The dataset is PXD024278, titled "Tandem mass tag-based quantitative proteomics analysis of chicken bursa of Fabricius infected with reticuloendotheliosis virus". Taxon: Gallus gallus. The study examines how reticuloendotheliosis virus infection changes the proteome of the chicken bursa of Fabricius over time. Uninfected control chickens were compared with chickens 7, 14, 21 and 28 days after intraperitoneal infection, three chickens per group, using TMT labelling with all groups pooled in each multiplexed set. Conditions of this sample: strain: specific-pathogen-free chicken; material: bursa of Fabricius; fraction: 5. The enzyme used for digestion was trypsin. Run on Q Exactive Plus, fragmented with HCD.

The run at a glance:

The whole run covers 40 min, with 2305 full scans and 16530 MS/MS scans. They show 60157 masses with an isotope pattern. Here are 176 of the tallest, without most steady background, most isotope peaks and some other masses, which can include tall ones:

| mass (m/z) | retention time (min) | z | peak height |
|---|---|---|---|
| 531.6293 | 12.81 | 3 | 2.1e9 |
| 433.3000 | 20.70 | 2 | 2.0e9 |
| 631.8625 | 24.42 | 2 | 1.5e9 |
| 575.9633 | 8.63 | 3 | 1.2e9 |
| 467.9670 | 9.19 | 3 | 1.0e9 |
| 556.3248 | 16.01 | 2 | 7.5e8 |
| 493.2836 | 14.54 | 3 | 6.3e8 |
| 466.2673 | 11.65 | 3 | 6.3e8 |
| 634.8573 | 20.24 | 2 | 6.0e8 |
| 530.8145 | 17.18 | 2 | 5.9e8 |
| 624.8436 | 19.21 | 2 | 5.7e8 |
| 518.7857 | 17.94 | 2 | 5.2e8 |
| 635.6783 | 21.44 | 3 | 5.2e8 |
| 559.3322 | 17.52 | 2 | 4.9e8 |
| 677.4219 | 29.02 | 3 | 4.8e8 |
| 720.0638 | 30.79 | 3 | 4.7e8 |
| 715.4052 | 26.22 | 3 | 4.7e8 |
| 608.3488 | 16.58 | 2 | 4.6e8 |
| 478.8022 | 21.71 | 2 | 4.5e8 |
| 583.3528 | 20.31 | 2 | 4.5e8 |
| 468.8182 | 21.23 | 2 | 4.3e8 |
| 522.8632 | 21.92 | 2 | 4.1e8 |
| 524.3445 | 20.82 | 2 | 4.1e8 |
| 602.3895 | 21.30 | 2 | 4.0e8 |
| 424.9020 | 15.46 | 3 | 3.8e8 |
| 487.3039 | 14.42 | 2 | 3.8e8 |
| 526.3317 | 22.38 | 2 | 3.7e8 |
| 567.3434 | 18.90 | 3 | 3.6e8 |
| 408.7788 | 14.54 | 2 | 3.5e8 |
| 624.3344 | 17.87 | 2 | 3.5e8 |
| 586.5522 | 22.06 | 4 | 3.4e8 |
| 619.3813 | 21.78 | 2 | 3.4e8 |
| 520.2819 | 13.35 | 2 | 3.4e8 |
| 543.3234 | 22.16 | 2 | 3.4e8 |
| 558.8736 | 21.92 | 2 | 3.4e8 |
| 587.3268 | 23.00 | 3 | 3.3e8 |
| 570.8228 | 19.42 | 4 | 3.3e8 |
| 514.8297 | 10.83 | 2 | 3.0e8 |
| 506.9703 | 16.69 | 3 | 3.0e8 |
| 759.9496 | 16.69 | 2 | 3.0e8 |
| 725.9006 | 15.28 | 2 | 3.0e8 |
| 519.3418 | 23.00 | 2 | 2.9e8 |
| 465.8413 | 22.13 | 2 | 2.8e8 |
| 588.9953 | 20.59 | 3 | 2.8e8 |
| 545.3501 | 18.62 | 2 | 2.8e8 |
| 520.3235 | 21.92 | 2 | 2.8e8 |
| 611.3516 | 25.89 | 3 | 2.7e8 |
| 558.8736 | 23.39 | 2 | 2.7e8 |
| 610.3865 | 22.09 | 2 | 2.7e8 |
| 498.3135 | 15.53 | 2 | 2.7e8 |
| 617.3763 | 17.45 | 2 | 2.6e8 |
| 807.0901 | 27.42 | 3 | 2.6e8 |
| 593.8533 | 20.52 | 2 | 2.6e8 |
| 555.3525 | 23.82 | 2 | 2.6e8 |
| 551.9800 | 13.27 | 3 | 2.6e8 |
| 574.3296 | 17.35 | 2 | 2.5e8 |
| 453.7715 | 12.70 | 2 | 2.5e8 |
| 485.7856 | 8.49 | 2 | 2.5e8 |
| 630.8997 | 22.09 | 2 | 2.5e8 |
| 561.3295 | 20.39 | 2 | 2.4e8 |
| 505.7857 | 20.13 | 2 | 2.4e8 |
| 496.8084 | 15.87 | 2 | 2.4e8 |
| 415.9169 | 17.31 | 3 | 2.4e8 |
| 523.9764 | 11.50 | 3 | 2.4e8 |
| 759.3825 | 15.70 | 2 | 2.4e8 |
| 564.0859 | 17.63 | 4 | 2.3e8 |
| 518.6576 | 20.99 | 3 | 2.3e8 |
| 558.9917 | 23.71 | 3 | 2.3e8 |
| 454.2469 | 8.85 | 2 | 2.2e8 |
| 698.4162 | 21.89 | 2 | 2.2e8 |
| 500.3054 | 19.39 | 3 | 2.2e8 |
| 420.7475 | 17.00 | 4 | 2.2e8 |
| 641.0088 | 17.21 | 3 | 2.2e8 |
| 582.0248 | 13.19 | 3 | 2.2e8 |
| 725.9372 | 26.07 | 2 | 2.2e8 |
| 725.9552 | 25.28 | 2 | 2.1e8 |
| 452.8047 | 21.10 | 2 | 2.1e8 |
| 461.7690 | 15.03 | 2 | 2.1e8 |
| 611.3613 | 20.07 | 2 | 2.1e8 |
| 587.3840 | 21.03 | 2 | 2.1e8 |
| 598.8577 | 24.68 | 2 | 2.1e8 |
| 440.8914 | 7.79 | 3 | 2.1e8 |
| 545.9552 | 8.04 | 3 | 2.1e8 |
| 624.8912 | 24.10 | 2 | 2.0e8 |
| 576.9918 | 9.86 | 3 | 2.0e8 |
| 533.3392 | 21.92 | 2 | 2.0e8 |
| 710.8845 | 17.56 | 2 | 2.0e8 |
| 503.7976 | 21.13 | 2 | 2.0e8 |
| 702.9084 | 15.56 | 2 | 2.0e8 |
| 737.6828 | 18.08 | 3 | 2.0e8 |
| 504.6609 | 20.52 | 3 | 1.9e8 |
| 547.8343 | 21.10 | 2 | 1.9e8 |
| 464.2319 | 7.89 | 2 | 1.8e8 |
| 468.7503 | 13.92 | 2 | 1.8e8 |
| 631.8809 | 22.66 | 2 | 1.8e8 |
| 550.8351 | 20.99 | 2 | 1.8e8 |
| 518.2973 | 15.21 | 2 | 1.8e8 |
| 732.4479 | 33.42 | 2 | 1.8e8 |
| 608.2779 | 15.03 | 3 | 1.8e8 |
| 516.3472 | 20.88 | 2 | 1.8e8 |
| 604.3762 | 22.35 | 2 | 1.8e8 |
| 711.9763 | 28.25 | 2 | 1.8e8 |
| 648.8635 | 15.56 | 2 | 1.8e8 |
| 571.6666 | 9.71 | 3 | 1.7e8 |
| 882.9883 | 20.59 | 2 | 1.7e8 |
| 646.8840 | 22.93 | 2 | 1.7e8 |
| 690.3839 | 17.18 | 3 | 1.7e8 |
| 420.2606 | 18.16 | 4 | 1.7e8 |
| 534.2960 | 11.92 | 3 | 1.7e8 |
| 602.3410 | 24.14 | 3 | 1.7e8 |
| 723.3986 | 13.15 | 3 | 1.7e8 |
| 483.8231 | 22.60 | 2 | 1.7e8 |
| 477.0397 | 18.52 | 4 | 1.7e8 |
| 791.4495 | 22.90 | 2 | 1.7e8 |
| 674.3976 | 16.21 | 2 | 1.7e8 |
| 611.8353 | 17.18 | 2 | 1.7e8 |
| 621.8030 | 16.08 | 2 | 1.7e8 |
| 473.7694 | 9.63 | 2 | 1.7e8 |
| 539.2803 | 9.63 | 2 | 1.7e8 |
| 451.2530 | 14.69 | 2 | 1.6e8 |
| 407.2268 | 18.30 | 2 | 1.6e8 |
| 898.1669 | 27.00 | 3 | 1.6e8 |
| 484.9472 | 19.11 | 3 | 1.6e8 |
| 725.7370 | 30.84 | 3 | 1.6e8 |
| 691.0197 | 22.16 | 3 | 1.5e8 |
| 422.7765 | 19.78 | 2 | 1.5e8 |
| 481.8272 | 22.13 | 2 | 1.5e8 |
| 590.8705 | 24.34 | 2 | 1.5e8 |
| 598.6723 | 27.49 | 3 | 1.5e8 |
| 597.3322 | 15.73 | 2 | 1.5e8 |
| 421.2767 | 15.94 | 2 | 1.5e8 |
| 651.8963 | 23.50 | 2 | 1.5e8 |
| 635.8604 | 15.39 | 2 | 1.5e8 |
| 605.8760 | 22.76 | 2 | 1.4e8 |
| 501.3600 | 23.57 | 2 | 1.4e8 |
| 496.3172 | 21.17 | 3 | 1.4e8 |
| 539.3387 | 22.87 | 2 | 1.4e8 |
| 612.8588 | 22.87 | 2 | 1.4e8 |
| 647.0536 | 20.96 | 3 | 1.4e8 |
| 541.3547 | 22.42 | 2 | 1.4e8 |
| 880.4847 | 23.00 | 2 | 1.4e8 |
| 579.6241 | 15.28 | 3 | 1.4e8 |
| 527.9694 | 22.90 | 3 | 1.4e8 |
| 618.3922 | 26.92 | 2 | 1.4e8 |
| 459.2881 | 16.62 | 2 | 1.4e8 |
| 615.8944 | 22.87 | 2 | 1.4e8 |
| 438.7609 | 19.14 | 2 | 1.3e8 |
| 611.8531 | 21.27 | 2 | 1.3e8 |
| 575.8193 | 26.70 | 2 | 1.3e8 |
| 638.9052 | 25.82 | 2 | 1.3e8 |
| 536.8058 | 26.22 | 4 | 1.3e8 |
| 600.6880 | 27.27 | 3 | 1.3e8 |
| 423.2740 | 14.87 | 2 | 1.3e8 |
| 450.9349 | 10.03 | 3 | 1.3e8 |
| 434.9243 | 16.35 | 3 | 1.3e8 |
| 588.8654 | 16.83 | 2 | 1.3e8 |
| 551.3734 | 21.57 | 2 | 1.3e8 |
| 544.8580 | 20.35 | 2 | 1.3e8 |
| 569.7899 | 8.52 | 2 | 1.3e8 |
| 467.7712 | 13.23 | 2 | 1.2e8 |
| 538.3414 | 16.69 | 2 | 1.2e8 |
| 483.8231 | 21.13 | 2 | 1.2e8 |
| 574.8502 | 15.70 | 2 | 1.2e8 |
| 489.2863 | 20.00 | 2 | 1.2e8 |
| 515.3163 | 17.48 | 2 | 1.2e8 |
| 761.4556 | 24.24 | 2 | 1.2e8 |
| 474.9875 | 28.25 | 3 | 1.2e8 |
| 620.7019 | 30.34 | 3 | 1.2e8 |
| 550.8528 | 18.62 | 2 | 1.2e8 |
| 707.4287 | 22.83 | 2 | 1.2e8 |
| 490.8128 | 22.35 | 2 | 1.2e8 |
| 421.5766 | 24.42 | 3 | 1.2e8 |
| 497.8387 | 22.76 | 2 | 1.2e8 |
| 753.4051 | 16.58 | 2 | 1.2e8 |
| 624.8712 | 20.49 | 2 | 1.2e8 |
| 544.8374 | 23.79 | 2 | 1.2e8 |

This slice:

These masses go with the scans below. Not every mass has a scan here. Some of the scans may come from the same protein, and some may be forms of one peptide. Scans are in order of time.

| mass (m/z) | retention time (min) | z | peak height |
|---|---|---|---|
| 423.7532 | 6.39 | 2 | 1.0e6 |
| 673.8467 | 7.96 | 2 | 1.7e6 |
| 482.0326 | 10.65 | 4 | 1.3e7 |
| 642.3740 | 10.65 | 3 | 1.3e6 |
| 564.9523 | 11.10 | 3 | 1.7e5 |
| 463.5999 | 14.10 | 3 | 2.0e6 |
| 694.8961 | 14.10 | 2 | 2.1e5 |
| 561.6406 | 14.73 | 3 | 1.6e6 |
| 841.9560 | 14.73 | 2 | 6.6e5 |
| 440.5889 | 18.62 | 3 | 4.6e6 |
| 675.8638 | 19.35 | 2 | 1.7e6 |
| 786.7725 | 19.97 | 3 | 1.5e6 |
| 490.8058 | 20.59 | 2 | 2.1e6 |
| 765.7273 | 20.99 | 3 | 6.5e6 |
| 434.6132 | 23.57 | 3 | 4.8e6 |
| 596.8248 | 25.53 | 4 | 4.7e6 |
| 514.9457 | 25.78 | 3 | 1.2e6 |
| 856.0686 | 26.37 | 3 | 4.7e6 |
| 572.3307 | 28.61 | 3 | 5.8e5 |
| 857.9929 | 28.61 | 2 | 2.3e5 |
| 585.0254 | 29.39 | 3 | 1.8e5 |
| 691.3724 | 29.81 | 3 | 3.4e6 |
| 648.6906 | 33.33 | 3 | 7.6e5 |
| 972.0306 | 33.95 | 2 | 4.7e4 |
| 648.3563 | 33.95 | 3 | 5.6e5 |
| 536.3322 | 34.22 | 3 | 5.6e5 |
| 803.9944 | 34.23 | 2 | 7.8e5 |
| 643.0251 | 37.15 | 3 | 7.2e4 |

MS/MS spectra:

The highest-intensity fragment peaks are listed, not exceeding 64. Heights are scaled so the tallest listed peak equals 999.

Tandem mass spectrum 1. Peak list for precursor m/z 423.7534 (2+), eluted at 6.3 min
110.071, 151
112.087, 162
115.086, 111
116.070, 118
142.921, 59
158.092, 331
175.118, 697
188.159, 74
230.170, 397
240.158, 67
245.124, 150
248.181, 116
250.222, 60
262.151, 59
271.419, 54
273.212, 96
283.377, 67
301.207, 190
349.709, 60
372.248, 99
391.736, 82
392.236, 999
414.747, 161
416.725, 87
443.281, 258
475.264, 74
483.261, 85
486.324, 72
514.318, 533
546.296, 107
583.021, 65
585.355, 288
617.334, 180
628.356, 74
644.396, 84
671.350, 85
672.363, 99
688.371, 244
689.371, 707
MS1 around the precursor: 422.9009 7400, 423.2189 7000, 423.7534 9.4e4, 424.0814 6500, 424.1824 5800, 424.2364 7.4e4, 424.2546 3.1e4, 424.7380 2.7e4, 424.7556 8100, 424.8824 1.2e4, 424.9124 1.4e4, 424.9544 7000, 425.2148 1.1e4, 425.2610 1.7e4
Proposed peptide: [+229.1629]-AAAAASR
Certainty: 0.98
From: H1.10 linker histone (H1-10, A0A1D5PKI0)
Matched peaks:
R-NH3 immonium 112.09
y1-NH3 158.09
y1 175.12
intact tag 230.17
y2-NH3 245.12
y2 262.15
a1 273.21
b1 301.21
precursor-H2O++ 414.75
b3 443.28
y5 475.26
a4 486.32
b4 514.32
y6 546.30
b5 585.36

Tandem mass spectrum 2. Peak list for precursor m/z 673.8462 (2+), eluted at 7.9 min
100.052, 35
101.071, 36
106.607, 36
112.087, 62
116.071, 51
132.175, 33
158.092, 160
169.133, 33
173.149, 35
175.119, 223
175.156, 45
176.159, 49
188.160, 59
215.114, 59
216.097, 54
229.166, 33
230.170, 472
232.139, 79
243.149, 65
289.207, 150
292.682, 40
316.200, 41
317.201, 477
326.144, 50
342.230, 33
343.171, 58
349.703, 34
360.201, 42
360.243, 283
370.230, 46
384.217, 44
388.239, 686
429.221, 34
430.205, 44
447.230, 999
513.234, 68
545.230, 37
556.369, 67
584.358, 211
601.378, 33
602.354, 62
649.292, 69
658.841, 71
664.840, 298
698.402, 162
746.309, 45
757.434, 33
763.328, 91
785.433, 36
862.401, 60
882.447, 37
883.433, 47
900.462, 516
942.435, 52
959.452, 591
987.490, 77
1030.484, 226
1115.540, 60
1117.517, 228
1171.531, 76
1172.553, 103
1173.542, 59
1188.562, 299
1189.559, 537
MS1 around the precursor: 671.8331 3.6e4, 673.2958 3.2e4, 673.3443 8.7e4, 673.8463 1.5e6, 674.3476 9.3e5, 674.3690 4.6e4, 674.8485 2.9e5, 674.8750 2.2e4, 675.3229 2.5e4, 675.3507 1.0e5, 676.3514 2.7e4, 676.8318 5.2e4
Proposed peptide: [+229.1629]-SAPVNSDSQGR
Certainty: 0.99
From: 1-phosphatidylinositol-5-phosphate 4-kinase (PIP4K2B, A0A1D5PV96)
Matched peaks:
Q immonium 101.07
R-NH3 immonium 112.09
y1-NH3 158.09
y1 175.12
y2-NH3 215.11
int SQ 216.10
intact tag 230.17
y2 232.14
a1 289.21
b1 317.20
y3-NH3 343.17
y3 360.20
a2 360.24
b2-H2O 370.23
b2 388.24
y4-H2O 429.22
y4-NH3 430.21
y4 447.23
y5-NH3 545.23
a4 556.37
b4 584.36
y6 649.29
precursor-H2O++ 664.84
b5 698.40
y7-NH3 746.31
a6 757.43
y7 763.33
b6 785.43
y8 862.40
b7-H2O 882.45
b7-NH3 883.43
b7 900.46
y9-NH3 942.44
y9 959.45
b8 987.49
y10 1030.48
b9 1115.54

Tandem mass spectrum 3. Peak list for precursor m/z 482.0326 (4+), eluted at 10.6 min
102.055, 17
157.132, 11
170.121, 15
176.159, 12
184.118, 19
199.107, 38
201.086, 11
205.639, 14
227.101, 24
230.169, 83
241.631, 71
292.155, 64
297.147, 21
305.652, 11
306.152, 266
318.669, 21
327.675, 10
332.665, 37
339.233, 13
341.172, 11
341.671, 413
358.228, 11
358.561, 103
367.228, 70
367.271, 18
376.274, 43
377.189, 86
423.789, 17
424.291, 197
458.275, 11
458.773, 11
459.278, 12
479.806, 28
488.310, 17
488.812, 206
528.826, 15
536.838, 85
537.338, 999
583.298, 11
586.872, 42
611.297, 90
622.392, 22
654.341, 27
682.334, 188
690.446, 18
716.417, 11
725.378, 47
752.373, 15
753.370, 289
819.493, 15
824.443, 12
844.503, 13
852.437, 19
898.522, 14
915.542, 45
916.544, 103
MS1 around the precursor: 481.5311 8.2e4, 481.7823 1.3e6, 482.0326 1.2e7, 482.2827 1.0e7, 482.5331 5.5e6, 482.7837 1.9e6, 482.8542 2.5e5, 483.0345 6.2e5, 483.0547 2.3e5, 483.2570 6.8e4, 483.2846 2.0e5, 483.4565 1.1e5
Proposed peptide: [+229.1629]-HDEAAVPENK[+229.1629]K[+229.1629]
Certainty: 0.99
From: Small acidic protein (C11orf58, A0A8V0ZZ32)
Matched peaks:
E immonium 102.06
b1++ 184.12
int PE-CO 199.11
int EA 201.09
int PE 227.10
intact tag 230.17
b2++ 241.63
b3-H2O++ 297.15
b3++ 306.15
b4-H2O++ 332.67
a1 339.23
b4++ 341.67
y5+++ 358.56
b1 367.23
y2++ 367.27
y1 376.27
b5++ 377.19
y3++ 424.29
y4-H2O++ 479.81
y4++ 488.81
y5-NH3++ 528.83
y5++ 537.34
a3 583.30
y6++ 586.87
b3 611.30
y7++ 622.39
a4 654.34
b4 682.33
a5 725.38
b5 753.37
a6 824.44
b6 852.44

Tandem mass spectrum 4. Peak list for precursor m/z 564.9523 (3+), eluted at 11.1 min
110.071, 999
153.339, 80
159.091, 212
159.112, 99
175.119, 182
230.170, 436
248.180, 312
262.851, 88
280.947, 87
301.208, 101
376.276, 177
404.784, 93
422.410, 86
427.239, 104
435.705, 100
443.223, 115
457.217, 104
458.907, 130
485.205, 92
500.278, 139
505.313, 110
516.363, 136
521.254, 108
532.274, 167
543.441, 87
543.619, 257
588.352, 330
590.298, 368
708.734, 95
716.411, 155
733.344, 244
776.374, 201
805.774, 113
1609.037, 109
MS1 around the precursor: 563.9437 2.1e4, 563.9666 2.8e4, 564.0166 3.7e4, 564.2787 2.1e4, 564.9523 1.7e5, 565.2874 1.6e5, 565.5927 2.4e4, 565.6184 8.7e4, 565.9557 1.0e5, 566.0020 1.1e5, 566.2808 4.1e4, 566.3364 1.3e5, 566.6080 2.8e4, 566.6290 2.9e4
Proposed peptide: [+229.1629]-DSASWHQM[+15.9949]EK[+229.1629]
Certainty: 0.99
From: Inositol polyphosphate 5-phosphatase OCRL (OCRL, A0A8V0YRC1)
Matched peaks:
H immonium 110.07
W immonium 159.09
intact tag 230.17
y1 376.28
b6++ 457.22
y2 505.31
b7++ 521.25
precursor-CH4SO+++ 543.62
y3-CH4SO 588.35
b4 590.30
y4-CH4SO 716.41
b5 776.37

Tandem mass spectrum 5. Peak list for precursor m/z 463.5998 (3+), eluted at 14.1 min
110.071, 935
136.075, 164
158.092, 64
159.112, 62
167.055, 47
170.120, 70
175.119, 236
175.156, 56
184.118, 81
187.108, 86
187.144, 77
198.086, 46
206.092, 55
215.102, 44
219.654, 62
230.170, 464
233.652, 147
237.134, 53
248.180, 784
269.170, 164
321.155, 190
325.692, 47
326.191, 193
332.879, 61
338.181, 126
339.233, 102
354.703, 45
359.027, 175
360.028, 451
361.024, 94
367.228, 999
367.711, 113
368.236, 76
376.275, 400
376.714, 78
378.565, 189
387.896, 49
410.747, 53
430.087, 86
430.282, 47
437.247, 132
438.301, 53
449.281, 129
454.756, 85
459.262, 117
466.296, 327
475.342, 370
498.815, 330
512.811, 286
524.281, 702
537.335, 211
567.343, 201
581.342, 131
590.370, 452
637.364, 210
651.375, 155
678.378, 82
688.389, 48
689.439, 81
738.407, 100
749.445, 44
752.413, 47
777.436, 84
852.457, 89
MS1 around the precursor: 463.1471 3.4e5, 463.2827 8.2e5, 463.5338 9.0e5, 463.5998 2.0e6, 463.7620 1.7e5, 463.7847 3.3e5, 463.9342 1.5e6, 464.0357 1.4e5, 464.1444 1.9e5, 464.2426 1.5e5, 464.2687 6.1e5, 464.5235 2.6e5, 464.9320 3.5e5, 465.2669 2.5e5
Proposed peptide: [+229.1629]-HVANTLSVYR
Certainty: 0.99
From: GPI-anchor transamidase (PIGK, Q5F451)
Matched peaks:
H immonium 110.07
Y immonium 136.08
y1-NH3 158.09
int SV-CO 159.11
y1 175.12
b1++ 184.12
int SV 187.11
intact tag 230.17
b2++ 233.65
b3++ 269.17
y2-NH3 321.16
b4++ 326.19
y2 338.18
a1 339.23
b1 367.23
b5-H2O++ 367.71
b5++ 376.71
y3 437.25
a2 438.30
b2 466.30
y4 524.28
b3 537.34
y5 637.36
b4 651.38
y6 738.41
y7 852.46

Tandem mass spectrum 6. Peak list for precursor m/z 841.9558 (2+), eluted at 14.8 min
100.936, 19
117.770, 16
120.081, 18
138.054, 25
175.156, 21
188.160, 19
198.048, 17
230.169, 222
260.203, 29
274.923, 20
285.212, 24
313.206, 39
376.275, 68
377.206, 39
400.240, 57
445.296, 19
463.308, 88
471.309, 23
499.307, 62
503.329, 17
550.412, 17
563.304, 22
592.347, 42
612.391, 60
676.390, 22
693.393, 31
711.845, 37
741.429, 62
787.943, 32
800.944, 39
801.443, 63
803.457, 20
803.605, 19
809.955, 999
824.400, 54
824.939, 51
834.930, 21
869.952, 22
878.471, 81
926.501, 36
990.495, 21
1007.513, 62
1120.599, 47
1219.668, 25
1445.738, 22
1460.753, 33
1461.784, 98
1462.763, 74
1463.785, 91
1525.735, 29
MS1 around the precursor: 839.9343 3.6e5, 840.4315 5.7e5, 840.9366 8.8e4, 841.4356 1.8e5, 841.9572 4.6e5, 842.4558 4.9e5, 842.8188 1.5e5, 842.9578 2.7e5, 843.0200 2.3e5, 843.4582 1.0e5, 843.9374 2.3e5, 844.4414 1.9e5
Proposed peptide: [+229.1629]-M[+15.9949]SVIEGQTESK[+229.1629]
Certainty: 0.99
From: GCN1 activator of EIF2AK4 (GCN1, A0A8V0ZCN4)
Matched peaks:
intact tag 230.17
y1 376.28
b1 377.21
b2-CH4SO 400.24
y2-H2O 445.30
y2 463.31
b3-CH4SO 499.31
b3 563.30
y3 592.35
b4-CH4SO 612.39
b4 676.39
y4 693.39
b5-CH4SO 741.43
y5-H2O 803.46
precursor-CH4SO++ 809.96
y6 878.47
b7 990.50
y7 1007.51
y8 1120.60
y9 1219.67

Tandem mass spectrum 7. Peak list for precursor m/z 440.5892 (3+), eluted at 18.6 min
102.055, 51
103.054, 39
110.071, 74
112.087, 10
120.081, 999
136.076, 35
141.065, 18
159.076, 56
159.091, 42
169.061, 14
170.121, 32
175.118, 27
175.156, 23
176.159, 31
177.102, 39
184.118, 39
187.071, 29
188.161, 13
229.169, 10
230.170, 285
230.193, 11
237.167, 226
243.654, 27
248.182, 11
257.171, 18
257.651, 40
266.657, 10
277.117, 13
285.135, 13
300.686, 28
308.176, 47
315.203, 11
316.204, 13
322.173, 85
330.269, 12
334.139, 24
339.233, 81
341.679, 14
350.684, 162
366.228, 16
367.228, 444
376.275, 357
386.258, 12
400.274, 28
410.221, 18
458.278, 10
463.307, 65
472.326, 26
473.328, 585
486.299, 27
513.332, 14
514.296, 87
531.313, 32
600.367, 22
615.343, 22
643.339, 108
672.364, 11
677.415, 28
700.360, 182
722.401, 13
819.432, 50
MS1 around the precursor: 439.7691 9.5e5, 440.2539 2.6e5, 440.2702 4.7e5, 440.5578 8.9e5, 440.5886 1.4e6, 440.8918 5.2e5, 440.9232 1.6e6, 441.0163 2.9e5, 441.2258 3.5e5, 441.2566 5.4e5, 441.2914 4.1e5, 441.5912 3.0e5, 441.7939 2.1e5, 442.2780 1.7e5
Proposed peptide: [+229.1629]-HFEGFPK[+229.1629]
Certainty: 0.95
From: Prostaglandin reductase 1 (PTGR1, A0A8V0XV85)
Matched peaks:
E immonium 102.06
H immonium 110.07
F immonium 120.08
int EG-CO 159.08
int EG-H2O 169.06
b1++ 184.12
int EG 187.07
intact tag 230.17
y2++ 237.17
b2++ 257.65
int FE 277.12
b3++ 322.17
int FEG 334.14
a1 339.23
b4-H2O++ 341.68
b4++ 350.68
b1 367.23
y1 376.28
y2 473.33
a2 486.30
b2 514.30
a3 615.34
b3 643.34
a4 672.36
y4 677.42
b4 700.36

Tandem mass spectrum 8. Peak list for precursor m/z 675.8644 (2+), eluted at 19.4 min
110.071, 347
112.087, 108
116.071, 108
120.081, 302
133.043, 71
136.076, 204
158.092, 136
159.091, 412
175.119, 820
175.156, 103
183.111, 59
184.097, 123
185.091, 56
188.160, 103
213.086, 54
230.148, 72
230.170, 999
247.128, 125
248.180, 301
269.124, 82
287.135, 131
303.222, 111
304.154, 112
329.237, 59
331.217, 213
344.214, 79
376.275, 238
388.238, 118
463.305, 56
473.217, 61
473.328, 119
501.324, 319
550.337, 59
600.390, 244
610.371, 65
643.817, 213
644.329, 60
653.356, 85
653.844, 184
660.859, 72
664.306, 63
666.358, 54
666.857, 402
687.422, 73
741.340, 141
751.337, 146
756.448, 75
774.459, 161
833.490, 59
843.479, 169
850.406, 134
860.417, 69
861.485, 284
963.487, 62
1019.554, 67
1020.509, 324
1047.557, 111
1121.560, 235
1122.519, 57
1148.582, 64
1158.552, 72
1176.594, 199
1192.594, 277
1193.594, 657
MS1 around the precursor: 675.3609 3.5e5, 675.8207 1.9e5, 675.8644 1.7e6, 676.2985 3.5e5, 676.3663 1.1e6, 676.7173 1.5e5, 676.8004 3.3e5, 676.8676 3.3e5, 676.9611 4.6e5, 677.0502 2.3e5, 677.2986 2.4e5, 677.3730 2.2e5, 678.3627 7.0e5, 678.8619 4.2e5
Proposed peptide: [+229.1629]-TGLVSSSWER
Certainty: 0.99
From: DCC-interacting protein 13-alpha (APPL1, A0A8V1A9G6)
Matched peaks:
R-NH3 immonium 112.09
y1-NH3 158.09
W immonium 159.09
y1 175.12
intact tag 230.17
y2-NH3 287.14
a1 303.22
b1 331.22
b2 388.24
y3-NH3 473.22
a3 473.33
b3 501.32
b4 600.39
y5 664.31
precursor-H2O++ 666.86
b5 687.42
y6 751.34
b6-H2O 756.45
b6 774.46
a7 833.49
b7-H2O 843.48
y7 850.41
b7 861.49
y8 963.49
y9 1020.51
b8 1047.56

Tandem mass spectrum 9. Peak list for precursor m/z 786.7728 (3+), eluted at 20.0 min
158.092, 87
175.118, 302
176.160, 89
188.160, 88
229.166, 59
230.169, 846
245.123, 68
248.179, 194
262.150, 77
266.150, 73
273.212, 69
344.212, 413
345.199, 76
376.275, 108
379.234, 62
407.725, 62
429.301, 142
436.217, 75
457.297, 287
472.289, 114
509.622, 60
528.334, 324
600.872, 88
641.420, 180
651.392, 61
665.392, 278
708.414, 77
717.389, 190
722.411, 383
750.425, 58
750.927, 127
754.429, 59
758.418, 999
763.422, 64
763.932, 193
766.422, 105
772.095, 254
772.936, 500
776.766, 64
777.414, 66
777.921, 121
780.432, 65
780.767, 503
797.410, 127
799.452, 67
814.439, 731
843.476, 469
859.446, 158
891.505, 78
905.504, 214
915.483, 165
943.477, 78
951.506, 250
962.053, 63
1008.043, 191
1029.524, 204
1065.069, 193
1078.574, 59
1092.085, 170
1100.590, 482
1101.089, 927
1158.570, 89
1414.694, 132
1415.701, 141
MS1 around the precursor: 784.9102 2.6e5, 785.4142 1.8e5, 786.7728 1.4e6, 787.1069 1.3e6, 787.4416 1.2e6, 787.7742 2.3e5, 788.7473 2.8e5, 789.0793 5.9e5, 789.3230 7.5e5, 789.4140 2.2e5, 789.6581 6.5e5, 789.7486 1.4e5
Proposed peptide: [+229.1629]-NLALSDK[+229.1629]ENTPPALSSSR
Certainty: 0.99
From: Ribonucleoside-diphosphate reductase subunit M2 (RRM2, E1BXP4)
Matched peaks:
y1-NH3 158.09
y1 175.12
intact tag 230.17
y2-NH3 245.12
y2 262.15
y5-H2O++ 266.15
b1 344.21
int PPAL 379.23
y8++ 407.73
a2 429.30
y4 436.22
b2 457.30
b3 528.33
b7++ 600.87
b4 641.42
b8++ 665.39
y7 717.39
b9++ 722.41
y12++ 758.42
b10-H2O++ 763.93
b10++ 772.94
precursor-H2O+++ 780.77
y8-NH3 797.41
y8 814.44
b6 843.48
y14++ 859.45
b13++ 905.50
y9 915.48
y16++ 951.51
b14++ 962.05
y17++ 1008.04
y10 1029.52
y11 1158.57

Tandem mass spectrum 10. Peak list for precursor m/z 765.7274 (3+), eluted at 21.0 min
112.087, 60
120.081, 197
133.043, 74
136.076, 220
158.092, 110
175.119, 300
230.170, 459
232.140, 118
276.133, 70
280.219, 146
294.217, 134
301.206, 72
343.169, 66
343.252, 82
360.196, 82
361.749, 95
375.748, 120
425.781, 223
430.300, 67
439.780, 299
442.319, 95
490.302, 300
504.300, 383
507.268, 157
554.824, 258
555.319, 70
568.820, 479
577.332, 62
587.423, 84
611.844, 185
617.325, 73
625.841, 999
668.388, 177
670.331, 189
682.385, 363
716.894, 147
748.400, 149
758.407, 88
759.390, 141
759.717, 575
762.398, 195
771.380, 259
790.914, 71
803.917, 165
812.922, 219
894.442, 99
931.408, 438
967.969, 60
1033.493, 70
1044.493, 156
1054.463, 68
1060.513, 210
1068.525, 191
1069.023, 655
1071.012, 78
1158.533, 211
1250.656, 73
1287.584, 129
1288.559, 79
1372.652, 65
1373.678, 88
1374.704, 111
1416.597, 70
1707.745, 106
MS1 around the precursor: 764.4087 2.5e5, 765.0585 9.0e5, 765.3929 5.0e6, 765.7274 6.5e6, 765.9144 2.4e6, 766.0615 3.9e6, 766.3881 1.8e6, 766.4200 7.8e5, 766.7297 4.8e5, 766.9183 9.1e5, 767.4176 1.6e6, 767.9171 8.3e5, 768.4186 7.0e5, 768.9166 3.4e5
Proposed peptide: [+229.1629]-K[+229.1629]YQEENLC[+57.0215]TYFQGR via the M+1 peak
Certainty: 0.99
From: Tetraspanin (TSPAN8, E1C3Y3)
Matched peaks:
R-NH3 immonium 112.09
F immonium 120.08
C(cam) immonium 133.04
Y immonium 136.08
y1-NH3 158.09
y1 175.12
intact tag 230.17
y2 232.14
int FQ 276.13
b1++ 294.22
y3-NH3 343.17
y3 360.20
b2++ 375.75
b3++ 439.78
b4++ 504.30
y4 507.27
b5++ 568.82
b1 587.42
b6-NH3++ 617.33
b6++ 625.84
y5 670.33
b7++ 682.39
precursor-H2O+++ 759.39
precursor-NH3+++ 759.72
b8++ 762.40
y6 771.38
b9-H2O++ 803.92
b9++ 812.92
b10++ 894.44
y7 931.41
y8 1044.49
b13++ 1060.51
y9 1158.53
y10 1287.58
y13 1707.75

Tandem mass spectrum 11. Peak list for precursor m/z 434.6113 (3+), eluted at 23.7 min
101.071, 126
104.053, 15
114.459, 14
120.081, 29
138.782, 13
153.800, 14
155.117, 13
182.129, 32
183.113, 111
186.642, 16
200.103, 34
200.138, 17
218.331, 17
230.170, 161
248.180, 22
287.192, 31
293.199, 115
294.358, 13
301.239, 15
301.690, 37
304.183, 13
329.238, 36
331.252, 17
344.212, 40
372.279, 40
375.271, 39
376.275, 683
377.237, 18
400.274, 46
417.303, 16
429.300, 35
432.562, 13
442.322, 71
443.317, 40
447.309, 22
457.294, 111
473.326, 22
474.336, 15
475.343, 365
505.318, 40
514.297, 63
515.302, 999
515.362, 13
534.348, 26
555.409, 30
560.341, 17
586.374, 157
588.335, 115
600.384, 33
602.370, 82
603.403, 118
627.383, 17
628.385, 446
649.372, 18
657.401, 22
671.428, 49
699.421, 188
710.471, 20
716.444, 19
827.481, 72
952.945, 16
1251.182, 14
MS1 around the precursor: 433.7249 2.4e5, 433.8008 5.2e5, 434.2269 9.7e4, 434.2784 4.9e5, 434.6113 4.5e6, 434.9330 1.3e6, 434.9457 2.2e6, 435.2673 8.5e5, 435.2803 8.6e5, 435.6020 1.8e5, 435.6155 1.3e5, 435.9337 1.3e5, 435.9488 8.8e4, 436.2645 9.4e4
Proposed peptide: [+229.1629]-GIDLAQVK[+229.1629]
Certainty: 0.99
From: Acetyltransferase component of pyruvate dehydrogenase complex (DLAT, A0A8V0ZWH3)
Matched peaks:
Q immonium 101.07
int AQ 200.10
intact tag 230.17
b1 287.19
a2 372.28
y1 376.28
b2 400.27
y2 475.34
b3 515.30
y3-NH3 586.37
y3 603.40
b4 628.39
a5 671.43
b5 699.42
b6 827.48

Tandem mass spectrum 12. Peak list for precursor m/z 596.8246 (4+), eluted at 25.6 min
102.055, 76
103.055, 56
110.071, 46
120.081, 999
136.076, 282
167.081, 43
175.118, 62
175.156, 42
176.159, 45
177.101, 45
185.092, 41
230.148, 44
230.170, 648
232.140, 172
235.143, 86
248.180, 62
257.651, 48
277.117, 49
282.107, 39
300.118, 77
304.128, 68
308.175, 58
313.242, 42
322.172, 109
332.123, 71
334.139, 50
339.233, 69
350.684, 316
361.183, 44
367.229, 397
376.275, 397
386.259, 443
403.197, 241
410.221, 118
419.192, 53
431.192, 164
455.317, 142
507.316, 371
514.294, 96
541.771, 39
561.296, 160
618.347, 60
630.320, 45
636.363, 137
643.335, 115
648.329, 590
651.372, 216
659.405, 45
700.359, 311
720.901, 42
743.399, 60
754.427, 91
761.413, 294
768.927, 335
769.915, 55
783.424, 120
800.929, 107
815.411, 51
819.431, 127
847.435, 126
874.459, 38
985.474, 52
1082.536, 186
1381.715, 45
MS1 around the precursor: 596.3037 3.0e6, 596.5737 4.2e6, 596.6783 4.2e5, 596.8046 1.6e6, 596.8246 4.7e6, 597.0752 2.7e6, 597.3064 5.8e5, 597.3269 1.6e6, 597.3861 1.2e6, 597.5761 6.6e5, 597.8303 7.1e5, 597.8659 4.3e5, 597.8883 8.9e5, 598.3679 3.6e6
Proposed peptide: [+229.1629]-HFEGFPK[+229.1629]PSDFEMK[+229.1629] via the M+1 peak
Certainty: 0.99
From: Prostaglandin reductase 1 (PTGR1, A0A8V0XV85)
Matched peaks:
E immonium 102.06
H immonium 110.07
F immonium 120.08
int PS-H2O 167.08
int PS 185.09
intact tag 230.17
b2++ 257.65
int FE 277.12
int PSD-H2O 282.11
int PSD 300.12
b3++ 322.17
int FEG 334.14
a1 339.23
b4++ 350.68
b1 367.23
y1 376.28
int EGFP 431.19
int PK[+229.1629] 455.32
y2 507.32
b2 514.29
y7++ 541.77
y3-H2O 618.35
y3 636.36
b3 643.34
b7++ 651.37
int GFPK[+229.1629] 659.41
b4 700.36
int PK[+229.1629]PSD 754.43
y9++ 768.93
y4 783.42
b10++ 800.93
a5 819.43
b5 847.44
b11++ 874.46
y6 985.47
y7 1082.54

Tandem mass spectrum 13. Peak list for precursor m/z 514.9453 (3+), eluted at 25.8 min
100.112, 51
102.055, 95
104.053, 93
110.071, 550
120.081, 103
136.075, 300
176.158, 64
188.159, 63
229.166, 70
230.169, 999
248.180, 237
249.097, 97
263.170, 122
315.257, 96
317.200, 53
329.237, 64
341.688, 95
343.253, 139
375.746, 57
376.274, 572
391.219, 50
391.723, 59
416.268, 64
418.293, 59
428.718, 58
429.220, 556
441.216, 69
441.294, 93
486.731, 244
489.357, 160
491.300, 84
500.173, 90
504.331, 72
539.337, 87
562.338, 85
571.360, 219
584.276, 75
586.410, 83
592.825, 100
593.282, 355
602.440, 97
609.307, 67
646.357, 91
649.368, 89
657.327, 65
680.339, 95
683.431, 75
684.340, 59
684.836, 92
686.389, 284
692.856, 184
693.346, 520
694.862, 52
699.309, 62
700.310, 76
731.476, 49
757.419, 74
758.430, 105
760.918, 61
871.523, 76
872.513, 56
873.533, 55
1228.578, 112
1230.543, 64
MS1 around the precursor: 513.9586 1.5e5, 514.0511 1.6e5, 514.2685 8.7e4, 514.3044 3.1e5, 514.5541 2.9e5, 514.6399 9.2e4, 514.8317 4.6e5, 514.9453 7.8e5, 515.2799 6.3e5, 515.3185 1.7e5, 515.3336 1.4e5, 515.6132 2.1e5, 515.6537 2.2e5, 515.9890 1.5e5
Proposed peptide: no confident match

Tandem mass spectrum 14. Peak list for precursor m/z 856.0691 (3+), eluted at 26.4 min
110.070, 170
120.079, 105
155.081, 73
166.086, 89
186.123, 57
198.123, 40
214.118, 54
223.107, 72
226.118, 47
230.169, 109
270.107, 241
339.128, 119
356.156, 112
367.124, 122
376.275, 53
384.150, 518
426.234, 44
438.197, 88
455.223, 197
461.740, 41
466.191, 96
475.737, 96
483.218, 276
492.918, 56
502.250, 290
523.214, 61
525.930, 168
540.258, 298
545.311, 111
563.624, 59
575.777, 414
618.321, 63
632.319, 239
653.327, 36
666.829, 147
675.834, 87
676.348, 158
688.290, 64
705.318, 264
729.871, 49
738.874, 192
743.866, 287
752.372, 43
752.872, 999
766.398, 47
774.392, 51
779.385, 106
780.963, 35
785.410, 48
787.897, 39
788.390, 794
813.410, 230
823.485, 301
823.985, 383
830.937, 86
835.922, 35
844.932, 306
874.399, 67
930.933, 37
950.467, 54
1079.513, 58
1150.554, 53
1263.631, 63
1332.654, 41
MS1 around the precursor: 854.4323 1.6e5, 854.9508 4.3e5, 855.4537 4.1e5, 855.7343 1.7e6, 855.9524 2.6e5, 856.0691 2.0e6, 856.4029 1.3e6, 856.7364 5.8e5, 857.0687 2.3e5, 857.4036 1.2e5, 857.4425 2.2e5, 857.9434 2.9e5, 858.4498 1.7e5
Proposed peptide: unknown

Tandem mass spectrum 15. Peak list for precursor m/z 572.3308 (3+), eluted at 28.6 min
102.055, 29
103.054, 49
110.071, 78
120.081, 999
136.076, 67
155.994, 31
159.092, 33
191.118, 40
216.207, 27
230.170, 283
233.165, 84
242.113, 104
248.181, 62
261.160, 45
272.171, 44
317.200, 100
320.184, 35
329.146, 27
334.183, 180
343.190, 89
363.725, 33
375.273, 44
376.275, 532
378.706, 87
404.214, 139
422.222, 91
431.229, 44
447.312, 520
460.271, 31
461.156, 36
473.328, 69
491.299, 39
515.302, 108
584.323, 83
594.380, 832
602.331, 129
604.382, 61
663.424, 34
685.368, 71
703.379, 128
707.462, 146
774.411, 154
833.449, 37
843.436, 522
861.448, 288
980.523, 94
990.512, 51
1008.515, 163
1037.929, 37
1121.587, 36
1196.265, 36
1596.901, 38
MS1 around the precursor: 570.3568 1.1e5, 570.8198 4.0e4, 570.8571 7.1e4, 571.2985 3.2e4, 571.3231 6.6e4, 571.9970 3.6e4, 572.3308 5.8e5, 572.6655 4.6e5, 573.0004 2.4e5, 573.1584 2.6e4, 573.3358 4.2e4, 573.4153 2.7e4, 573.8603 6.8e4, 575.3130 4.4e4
Proposed peptide: [+229.1629]-SPTSTASFIFAK[+229.1629]
Certainty: 0.99
From: NHS like 3 (KIAA1522, A0A8V0Z2N9)
Matched peaks:
F immonium 120.08
intact tag 230.17
int FI-CO 233.17
int FI 261.16
b1 317.20
y1 376.28
y2 447.31
b3 515.30
b4-H2O 584.32
y3 594.38
b4 602.33
b5-H2O 685.37
b5 703.38
y4 707.46
b6 774.41
a7 833.45
b7-H2O 843.44
b7 861.45
a8 980.52
b8-H2O 990.51
b8 1008.52

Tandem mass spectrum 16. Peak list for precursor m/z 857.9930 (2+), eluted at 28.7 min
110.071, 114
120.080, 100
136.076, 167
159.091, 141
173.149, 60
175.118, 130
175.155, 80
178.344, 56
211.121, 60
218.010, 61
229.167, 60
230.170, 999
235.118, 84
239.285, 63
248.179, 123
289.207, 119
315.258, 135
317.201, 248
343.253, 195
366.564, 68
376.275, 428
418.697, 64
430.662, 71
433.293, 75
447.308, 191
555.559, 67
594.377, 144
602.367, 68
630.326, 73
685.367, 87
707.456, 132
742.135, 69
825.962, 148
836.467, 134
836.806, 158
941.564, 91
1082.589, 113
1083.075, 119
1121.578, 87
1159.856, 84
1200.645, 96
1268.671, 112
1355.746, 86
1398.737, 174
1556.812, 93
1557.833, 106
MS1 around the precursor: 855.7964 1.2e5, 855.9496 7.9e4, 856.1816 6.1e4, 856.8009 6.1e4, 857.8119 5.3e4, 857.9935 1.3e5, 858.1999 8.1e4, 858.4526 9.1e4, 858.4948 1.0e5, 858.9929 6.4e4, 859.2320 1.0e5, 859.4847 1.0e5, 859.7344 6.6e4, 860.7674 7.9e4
The same neutral mass as scan 15, at another charge and at about the same time. Recurring here: that scan's b1, y1, y2, y3 and y4.
Proposed peptide: [+229.1629]-SPTSTASFIFAK[+229.1629]
Certainty: 0.99
From: NHS like 3 (KIAA1522, A0A8V0Z2N9)
Matched peaks:
F immonium 120.08
intact tag 230.17
a1 289.21
b1 317.20
y1 376.28
y2 447.31
y3 594.38
b5-H2O 685.37
y4 707.46
y6 941.56
b9 1121.58
b10 1268.67

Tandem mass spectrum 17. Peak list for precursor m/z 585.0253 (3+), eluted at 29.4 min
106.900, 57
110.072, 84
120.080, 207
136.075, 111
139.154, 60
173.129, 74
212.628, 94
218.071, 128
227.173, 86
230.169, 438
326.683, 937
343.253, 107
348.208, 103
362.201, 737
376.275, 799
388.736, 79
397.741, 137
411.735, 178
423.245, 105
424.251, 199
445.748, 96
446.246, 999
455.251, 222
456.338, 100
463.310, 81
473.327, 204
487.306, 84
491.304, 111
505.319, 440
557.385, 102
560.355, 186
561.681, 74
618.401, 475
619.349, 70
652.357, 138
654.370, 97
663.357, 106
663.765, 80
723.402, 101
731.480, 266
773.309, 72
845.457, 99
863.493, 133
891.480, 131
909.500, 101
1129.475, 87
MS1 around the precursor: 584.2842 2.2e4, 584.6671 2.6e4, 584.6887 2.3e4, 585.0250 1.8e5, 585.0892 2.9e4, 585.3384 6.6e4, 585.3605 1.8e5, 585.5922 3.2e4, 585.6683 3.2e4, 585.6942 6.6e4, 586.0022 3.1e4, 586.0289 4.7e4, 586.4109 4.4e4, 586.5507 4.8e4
Proposed peptide: no peptide assigned

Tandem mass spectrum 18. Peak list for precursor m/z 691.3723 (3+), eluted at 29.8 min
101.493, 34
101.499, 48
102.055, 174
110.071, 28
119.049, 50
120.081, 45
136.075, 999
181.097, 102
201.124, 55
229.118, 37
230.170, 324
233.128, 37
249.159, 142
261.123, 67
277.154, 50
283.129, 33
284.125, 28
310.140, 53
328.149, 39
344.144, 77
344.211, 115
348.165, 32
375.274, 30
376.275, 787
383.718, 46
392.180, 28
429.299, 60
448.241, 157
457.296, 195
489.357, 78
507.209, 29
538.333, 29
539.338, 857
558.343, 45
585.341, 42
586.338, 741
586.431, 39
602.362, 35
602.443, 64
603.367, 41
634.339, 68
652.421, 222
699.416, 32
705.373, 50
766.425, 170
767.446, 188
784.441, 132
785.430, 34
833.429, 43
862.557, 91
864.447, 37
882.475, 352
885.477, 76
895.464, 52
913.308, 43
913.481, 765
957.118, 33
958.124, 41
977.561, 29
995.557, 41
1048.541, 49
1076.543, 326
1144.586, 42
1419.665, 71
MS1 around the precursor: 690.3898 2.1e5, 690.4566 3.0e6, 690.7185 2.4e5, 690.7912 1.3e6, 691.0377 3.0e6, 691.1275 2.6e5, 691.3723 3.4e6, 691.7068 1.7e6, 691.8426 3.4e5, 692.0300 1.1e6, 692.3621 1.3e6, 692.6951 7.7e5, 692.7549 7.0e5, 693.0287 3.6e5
Proposed peptide: [+229.1629]-NIEPTEYIDDLYK[+229.1629] via the M+1 peak
Certainty: 0.99
From: Rap guanine nucleotide exchange factor 6 (RAPGEF6, A0A8V0YWD7)
Matched peaks:
E immonium 102.06
Y immonium 136.08
int ID-CO 201.12
int ID 229.12
intact tag 230.17
int YI-CO 249.16
int YI 277.15
int EPT-H2O 310.14
int EPT 328.15
int IDD 344.14
b1 344.21
y1 376.28
int YID 392.18
a2 429.30
b2 457.30
int YIDD 507.21
y2 539.34
a3 558.34
b3 586.34
y3 652.42
b5-H2O 766.43
y4 767.45
b5 784.44
y12++ 864.45
y5 882.48
b6-H2O 895.46
b6 913.48
y6 995.56
a7 1048.54
b7 1076.54

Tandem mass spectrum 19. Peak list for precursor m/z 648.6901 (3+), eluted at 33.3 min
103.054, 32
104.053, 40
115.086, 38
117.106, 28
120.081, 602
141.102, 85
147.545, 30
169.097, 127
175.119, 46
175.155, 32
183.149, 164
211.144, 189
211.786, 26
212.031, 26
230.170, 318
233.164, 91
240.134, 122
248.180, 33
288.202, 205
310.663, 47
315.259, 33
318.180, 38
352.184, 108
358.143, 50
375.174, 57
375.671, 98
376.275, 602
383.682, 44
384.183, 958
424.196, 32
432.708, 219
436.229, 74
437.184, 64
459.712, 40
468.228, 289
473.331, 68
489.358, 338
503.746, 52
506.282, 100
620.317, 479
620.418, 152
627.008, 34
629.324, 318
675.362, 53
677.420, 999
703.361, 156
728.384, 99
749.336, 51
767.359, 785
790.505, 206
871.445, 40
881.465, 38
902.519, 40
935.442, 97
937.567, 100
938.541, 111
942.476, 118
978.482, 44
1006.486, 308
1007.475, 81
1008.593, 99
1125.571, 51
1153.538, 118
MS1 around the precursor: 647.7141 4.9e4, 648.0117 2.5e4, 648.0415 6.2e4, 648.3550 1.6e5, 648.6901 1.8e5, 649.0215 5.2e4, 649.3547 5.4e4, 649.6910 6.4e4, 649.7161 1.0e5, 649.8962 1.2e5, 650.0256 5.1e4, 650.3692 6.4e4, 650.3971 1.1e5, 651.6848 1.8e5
Proposed peptide: [+229.1629]-FENM[+15.9949]PAAFIGMLK[+229.1629] via the M+1 peak
Certainty: 0.99
From: Prostaglandin reductase 1 (PTGR1, A0A8V0XV85)
Matched peaks:
M immonium 104.05
F immonium 120.08
int PA-CO 141.10
int PA 169.10
intact tag 230.17
int PAA 240.13
int FIG 318.18
y1 376.28
y2 489.36
b2 506.28
b3 620.32
y4 677.42
b4-CH4SO 703.36
b4-H2O 749.34
b4 767.36
y5 790.51
b6-CH4SO 871.45
b6 935.44
y6 937.57
a7 978.48
b7 1006.49
y7 1008.59
b8 1153.54

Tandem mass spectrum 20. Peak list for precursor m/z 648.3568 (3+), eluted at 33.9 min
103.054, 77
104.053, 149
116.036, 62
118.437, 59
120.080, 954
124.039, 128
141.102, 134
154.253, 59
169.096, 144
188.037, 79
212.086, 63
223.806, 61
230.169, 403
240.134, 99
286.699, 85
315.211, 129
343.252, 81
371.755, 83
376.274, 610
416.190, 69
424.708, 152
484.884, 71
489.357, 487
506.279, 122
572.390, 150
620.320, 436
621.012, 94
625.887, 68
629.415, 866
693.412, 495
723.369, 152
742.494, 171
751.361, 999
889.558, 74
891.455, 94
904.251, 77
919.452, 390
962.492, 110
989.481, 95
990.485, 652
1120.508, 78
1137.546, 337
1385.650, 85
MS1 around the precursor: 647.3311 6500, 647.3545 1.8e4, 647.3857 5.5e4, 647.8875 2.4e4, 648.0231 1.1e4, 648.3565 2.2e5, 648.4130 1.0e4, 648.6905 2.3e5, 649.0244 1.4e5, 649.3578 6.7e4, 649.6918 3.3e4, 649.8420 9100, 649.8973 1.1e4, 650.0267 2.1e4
Proposed peptide: [+229.1629]-FENMPAAFIGM[+15.9949]LK[+229.1629]
Certainty: 0.99
From: Prostaglandin reductase 1 (PTGR1, A0A8V0XV85)
Matched peaks:
M immonium 104.05
F immonium 120.08
int PA-CO 141.10
int PA 169.10
intact tag 230.17
int PAA 240.13
y1 376.27
y2 489.36
b2 506.28
y3-CH4SO 572.39
b3 620.32
y4-CH4SO 629.42
y4 693.41
a4 723.37
y5-CH4SO 742.49
b4 751.36
a6 891.46
b6 919.45
a7 962.49
b7 990.49
b8 1137.55

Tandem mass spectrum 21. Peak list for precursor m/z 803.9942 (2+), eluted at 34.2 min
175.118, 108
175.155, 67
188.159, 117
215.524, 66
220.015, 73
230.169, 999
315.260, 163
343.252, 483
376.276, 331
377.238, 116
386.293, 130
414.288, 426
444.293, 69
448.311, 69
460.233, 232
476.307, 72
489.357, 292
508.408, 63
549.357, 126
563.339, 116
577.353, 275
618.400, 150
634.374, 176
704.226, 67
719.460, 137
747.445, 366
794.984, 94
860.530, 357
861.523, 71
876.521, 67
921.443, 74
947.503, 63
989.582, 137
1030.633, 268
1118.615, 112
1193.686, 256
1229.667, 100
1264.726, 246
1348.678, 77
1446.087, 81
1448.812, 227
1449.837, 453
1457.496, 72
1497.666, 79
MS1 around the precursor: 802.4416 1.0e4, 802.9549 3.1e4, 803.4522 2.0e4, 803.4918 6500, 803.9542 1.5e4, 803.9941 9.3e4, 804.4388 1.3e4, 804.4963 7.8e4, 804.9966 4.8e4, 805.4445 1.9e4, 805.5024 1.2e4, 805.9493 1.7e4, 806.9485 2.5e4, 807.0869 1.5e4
Proposed peptide: [+229.1629]-LAYGLLEELK[+229.1629]
Certainty: 0.99
From: GCN1 activator of EIF2AK4 (GCN1, A0A8V0ZCN4)
Matched peaks:
intact tag 230.17
a1 315.26
b1 343.25
y1 376.28
a2 386.29
b2 414.29
y2 489.36
a3 549.36
b3 577.35
y3 618.40
b4 634.37
y4 747.45
precursor-H2O++ 794.98
b6 860.53
b7 989.58
y7 1030.63
b8 1118.62
y8 1193.69
y9 1264.73

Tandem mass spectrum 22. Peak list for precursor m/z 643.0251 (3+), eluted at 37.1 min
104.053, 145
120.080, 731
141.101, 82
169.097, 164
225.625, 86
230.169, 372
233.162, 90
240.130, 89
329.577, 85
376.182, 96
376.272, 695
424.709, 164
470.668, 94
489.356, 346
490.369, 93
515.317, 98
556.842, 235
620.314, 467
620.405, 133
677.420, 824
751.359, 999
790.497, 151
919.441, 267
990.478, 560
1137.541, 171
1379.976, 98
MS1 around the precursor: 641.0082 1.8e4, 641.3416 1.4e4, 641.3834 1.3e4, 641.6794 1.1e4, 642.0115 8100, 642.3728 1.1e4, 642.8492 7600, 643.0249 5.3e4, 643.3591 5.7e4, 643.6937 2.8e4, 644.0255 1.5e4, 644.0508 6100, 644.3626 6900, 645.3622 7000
Against scan 20, this peptide measures about 16.00 Da lighter. Recurring here: scan 20's b3, b4, b6, b7, b8, y1 and y2. Moved by the same mass: that scan's y4 to 677.42.
Proposed peptide: [+229.1629]-FENMPAAFIGMLK[+229.1629]
Certainty: 0.99
From: Prostaglandin reductase 1 (PTGR1, A0A8V0XV85)
Matched peaks:
M immonium 104.05
F immonium 120.08
int PA-CO 141.10
int PA 169.10
intact tag 230.17
int PAA 240.13
y1 376.27
y2 489.36
b3 620.31
y3 620.41
y4 677.42
b4 751.36
y5 790.50
b6 919.44
b7 990.48
b8 1137.54

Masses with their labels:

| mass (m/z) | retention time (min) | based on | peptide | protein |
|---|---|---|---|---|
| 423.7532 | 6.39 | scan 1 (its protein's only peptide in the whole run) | [+229.1629]-AAAAASR | H1-10 (rests on one peptide) |
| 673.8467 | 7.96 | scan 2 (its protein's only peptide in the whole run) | [+229.1629]-SAPVNSDSQGR | PIP4K2B (rests on one peptide) |
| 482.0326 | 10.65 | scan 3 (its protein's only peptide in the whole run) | [+229.1629]-HDEAAVPENK[+229.1629]K[+229.1629] | C11orf58 (rests on one peptide) |
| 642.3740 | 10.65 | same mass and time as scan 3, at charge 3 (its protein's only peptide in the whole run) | [+229.1629]-HDEAAVPENK[+229.1629]K[+229.1629] | C11orf58 (rests on one peptide) |
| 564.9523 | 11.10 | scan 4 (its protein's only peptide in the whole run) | [+229.1629]-DSASWHQM[+15.9949]EK[+229.1629] | OCRL (rests on one peptide) |
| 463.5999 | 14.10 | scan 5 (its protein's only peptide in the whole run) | [+229.1629]-HVANTLSVYR | PIGK (rests on one peptide) |
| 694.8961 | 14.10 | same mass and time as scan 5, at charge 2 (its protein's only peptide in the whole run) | [+229.1629]-HVANTLSVYR | PIGK (rests on one peptide) |
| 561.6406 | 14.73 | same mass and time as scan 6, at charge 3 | [+229.1629]-M[+15.9949]SVIEGQTESK[+229.1629] | GCN1 |
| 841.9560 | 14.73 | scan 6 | [+229.1629]-M[+15.9949]SVIEGQTESK[+229.1629] | GCN1 |
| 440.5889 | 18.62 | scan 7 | [+229.1629]-HFEGFPK[+229.1629] | PTGR1 |
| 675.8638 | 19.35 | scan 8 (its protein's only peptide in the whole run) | [+229.1629]-TGLVSSSWER | APPL1 (rests on one peptide) |
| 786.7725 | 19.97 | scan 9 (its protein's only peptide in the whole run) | [+229.1629]-NLALSDK[+229.1629]ENTPPALSSSR | RRM2 (rests on one peptide) |
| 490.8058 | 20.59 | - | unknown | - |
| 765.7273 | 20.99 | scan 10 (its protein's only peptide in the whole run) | [+229.1629]-K[+229.1629]YQEENLC[+57.0215]TYFQGR via the M+1 peak | TSPAN8 (rests on one peptide) |
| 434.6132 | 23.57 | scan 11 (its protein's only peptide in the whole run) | [+229.1629]-GIDLAQVK[+229.1629] | DLAT (rests on one peptide) |
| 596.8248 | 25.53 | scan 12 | [+229.1629]-HFEGFPK[+229.1629]PSDFEMK[+229.1629] via the M+1 peak | PTGR1 |
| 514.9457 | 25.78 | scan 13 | unknown | - |
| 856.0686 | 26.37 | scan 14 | unknown | - |
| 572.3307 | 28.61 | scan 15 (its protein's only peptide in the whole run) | [+229.1629]-SPTSTASFIFAK[+229.1629] | NHS like 3 (A0A8V0Z2N9) (rests on one peptide) |
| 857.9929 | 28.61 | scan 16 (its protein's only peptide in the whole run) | [+229.1629]-SPTSTASFIFAK[+229.1629] | NHS like 3 (A0A8V0Z2N9) (rests on one peptide) |
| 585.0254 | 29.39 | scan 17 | unknown | - |
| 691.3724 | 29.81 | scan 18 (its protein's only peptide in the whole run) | [+229.1629]-NIEPTEYIDDLYK[+229.1629] via the M+1 peak | RAPGEF6 (rests on one peptide) |
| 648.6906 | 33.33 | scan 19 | [+229.1629]-FENM[+15.9949]PAAFIGMLK[+229.1629] via the M+1 peak | PTGR1 |
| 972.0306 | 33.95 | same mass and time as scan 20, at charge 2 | [+229.1629]-FENMPAAFIGM[+15.9949]LK[+229.1629] | PTGR1 |
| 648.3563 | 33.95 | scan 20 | [+229.1629]-FENMPAAFIGM[+15.9949]LK[+229.1629] | PTGR1 |
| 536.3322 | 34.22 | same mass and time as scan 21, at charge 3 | [+229.1629]-LAYGLLEELK[+229.1629] | GCN1 |
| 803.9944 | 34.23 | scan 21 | [+229.1629]-LAYGLLEELK[+229.1629] | GCN1 |
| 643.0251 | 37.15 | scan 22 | [+229.1629]-FENMPAAFIGMLK[+229.1629] | PTGR1 |

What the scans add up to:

- Scans 6 and 21: 2 peptides of GCN1 activator of EIF2AK4 (GCN1, A0A8V0ZCN4). These scans cover residues 499-509 and 600-609 of its 2670 residues.
- Scans 7, 12, 19, 20 and 22: 3 peptides of Prostaglandin reductase 1 (PTGR1, A0A8V0XV85). These scans cover residues 60-73 and 354-366 of its 377 residues.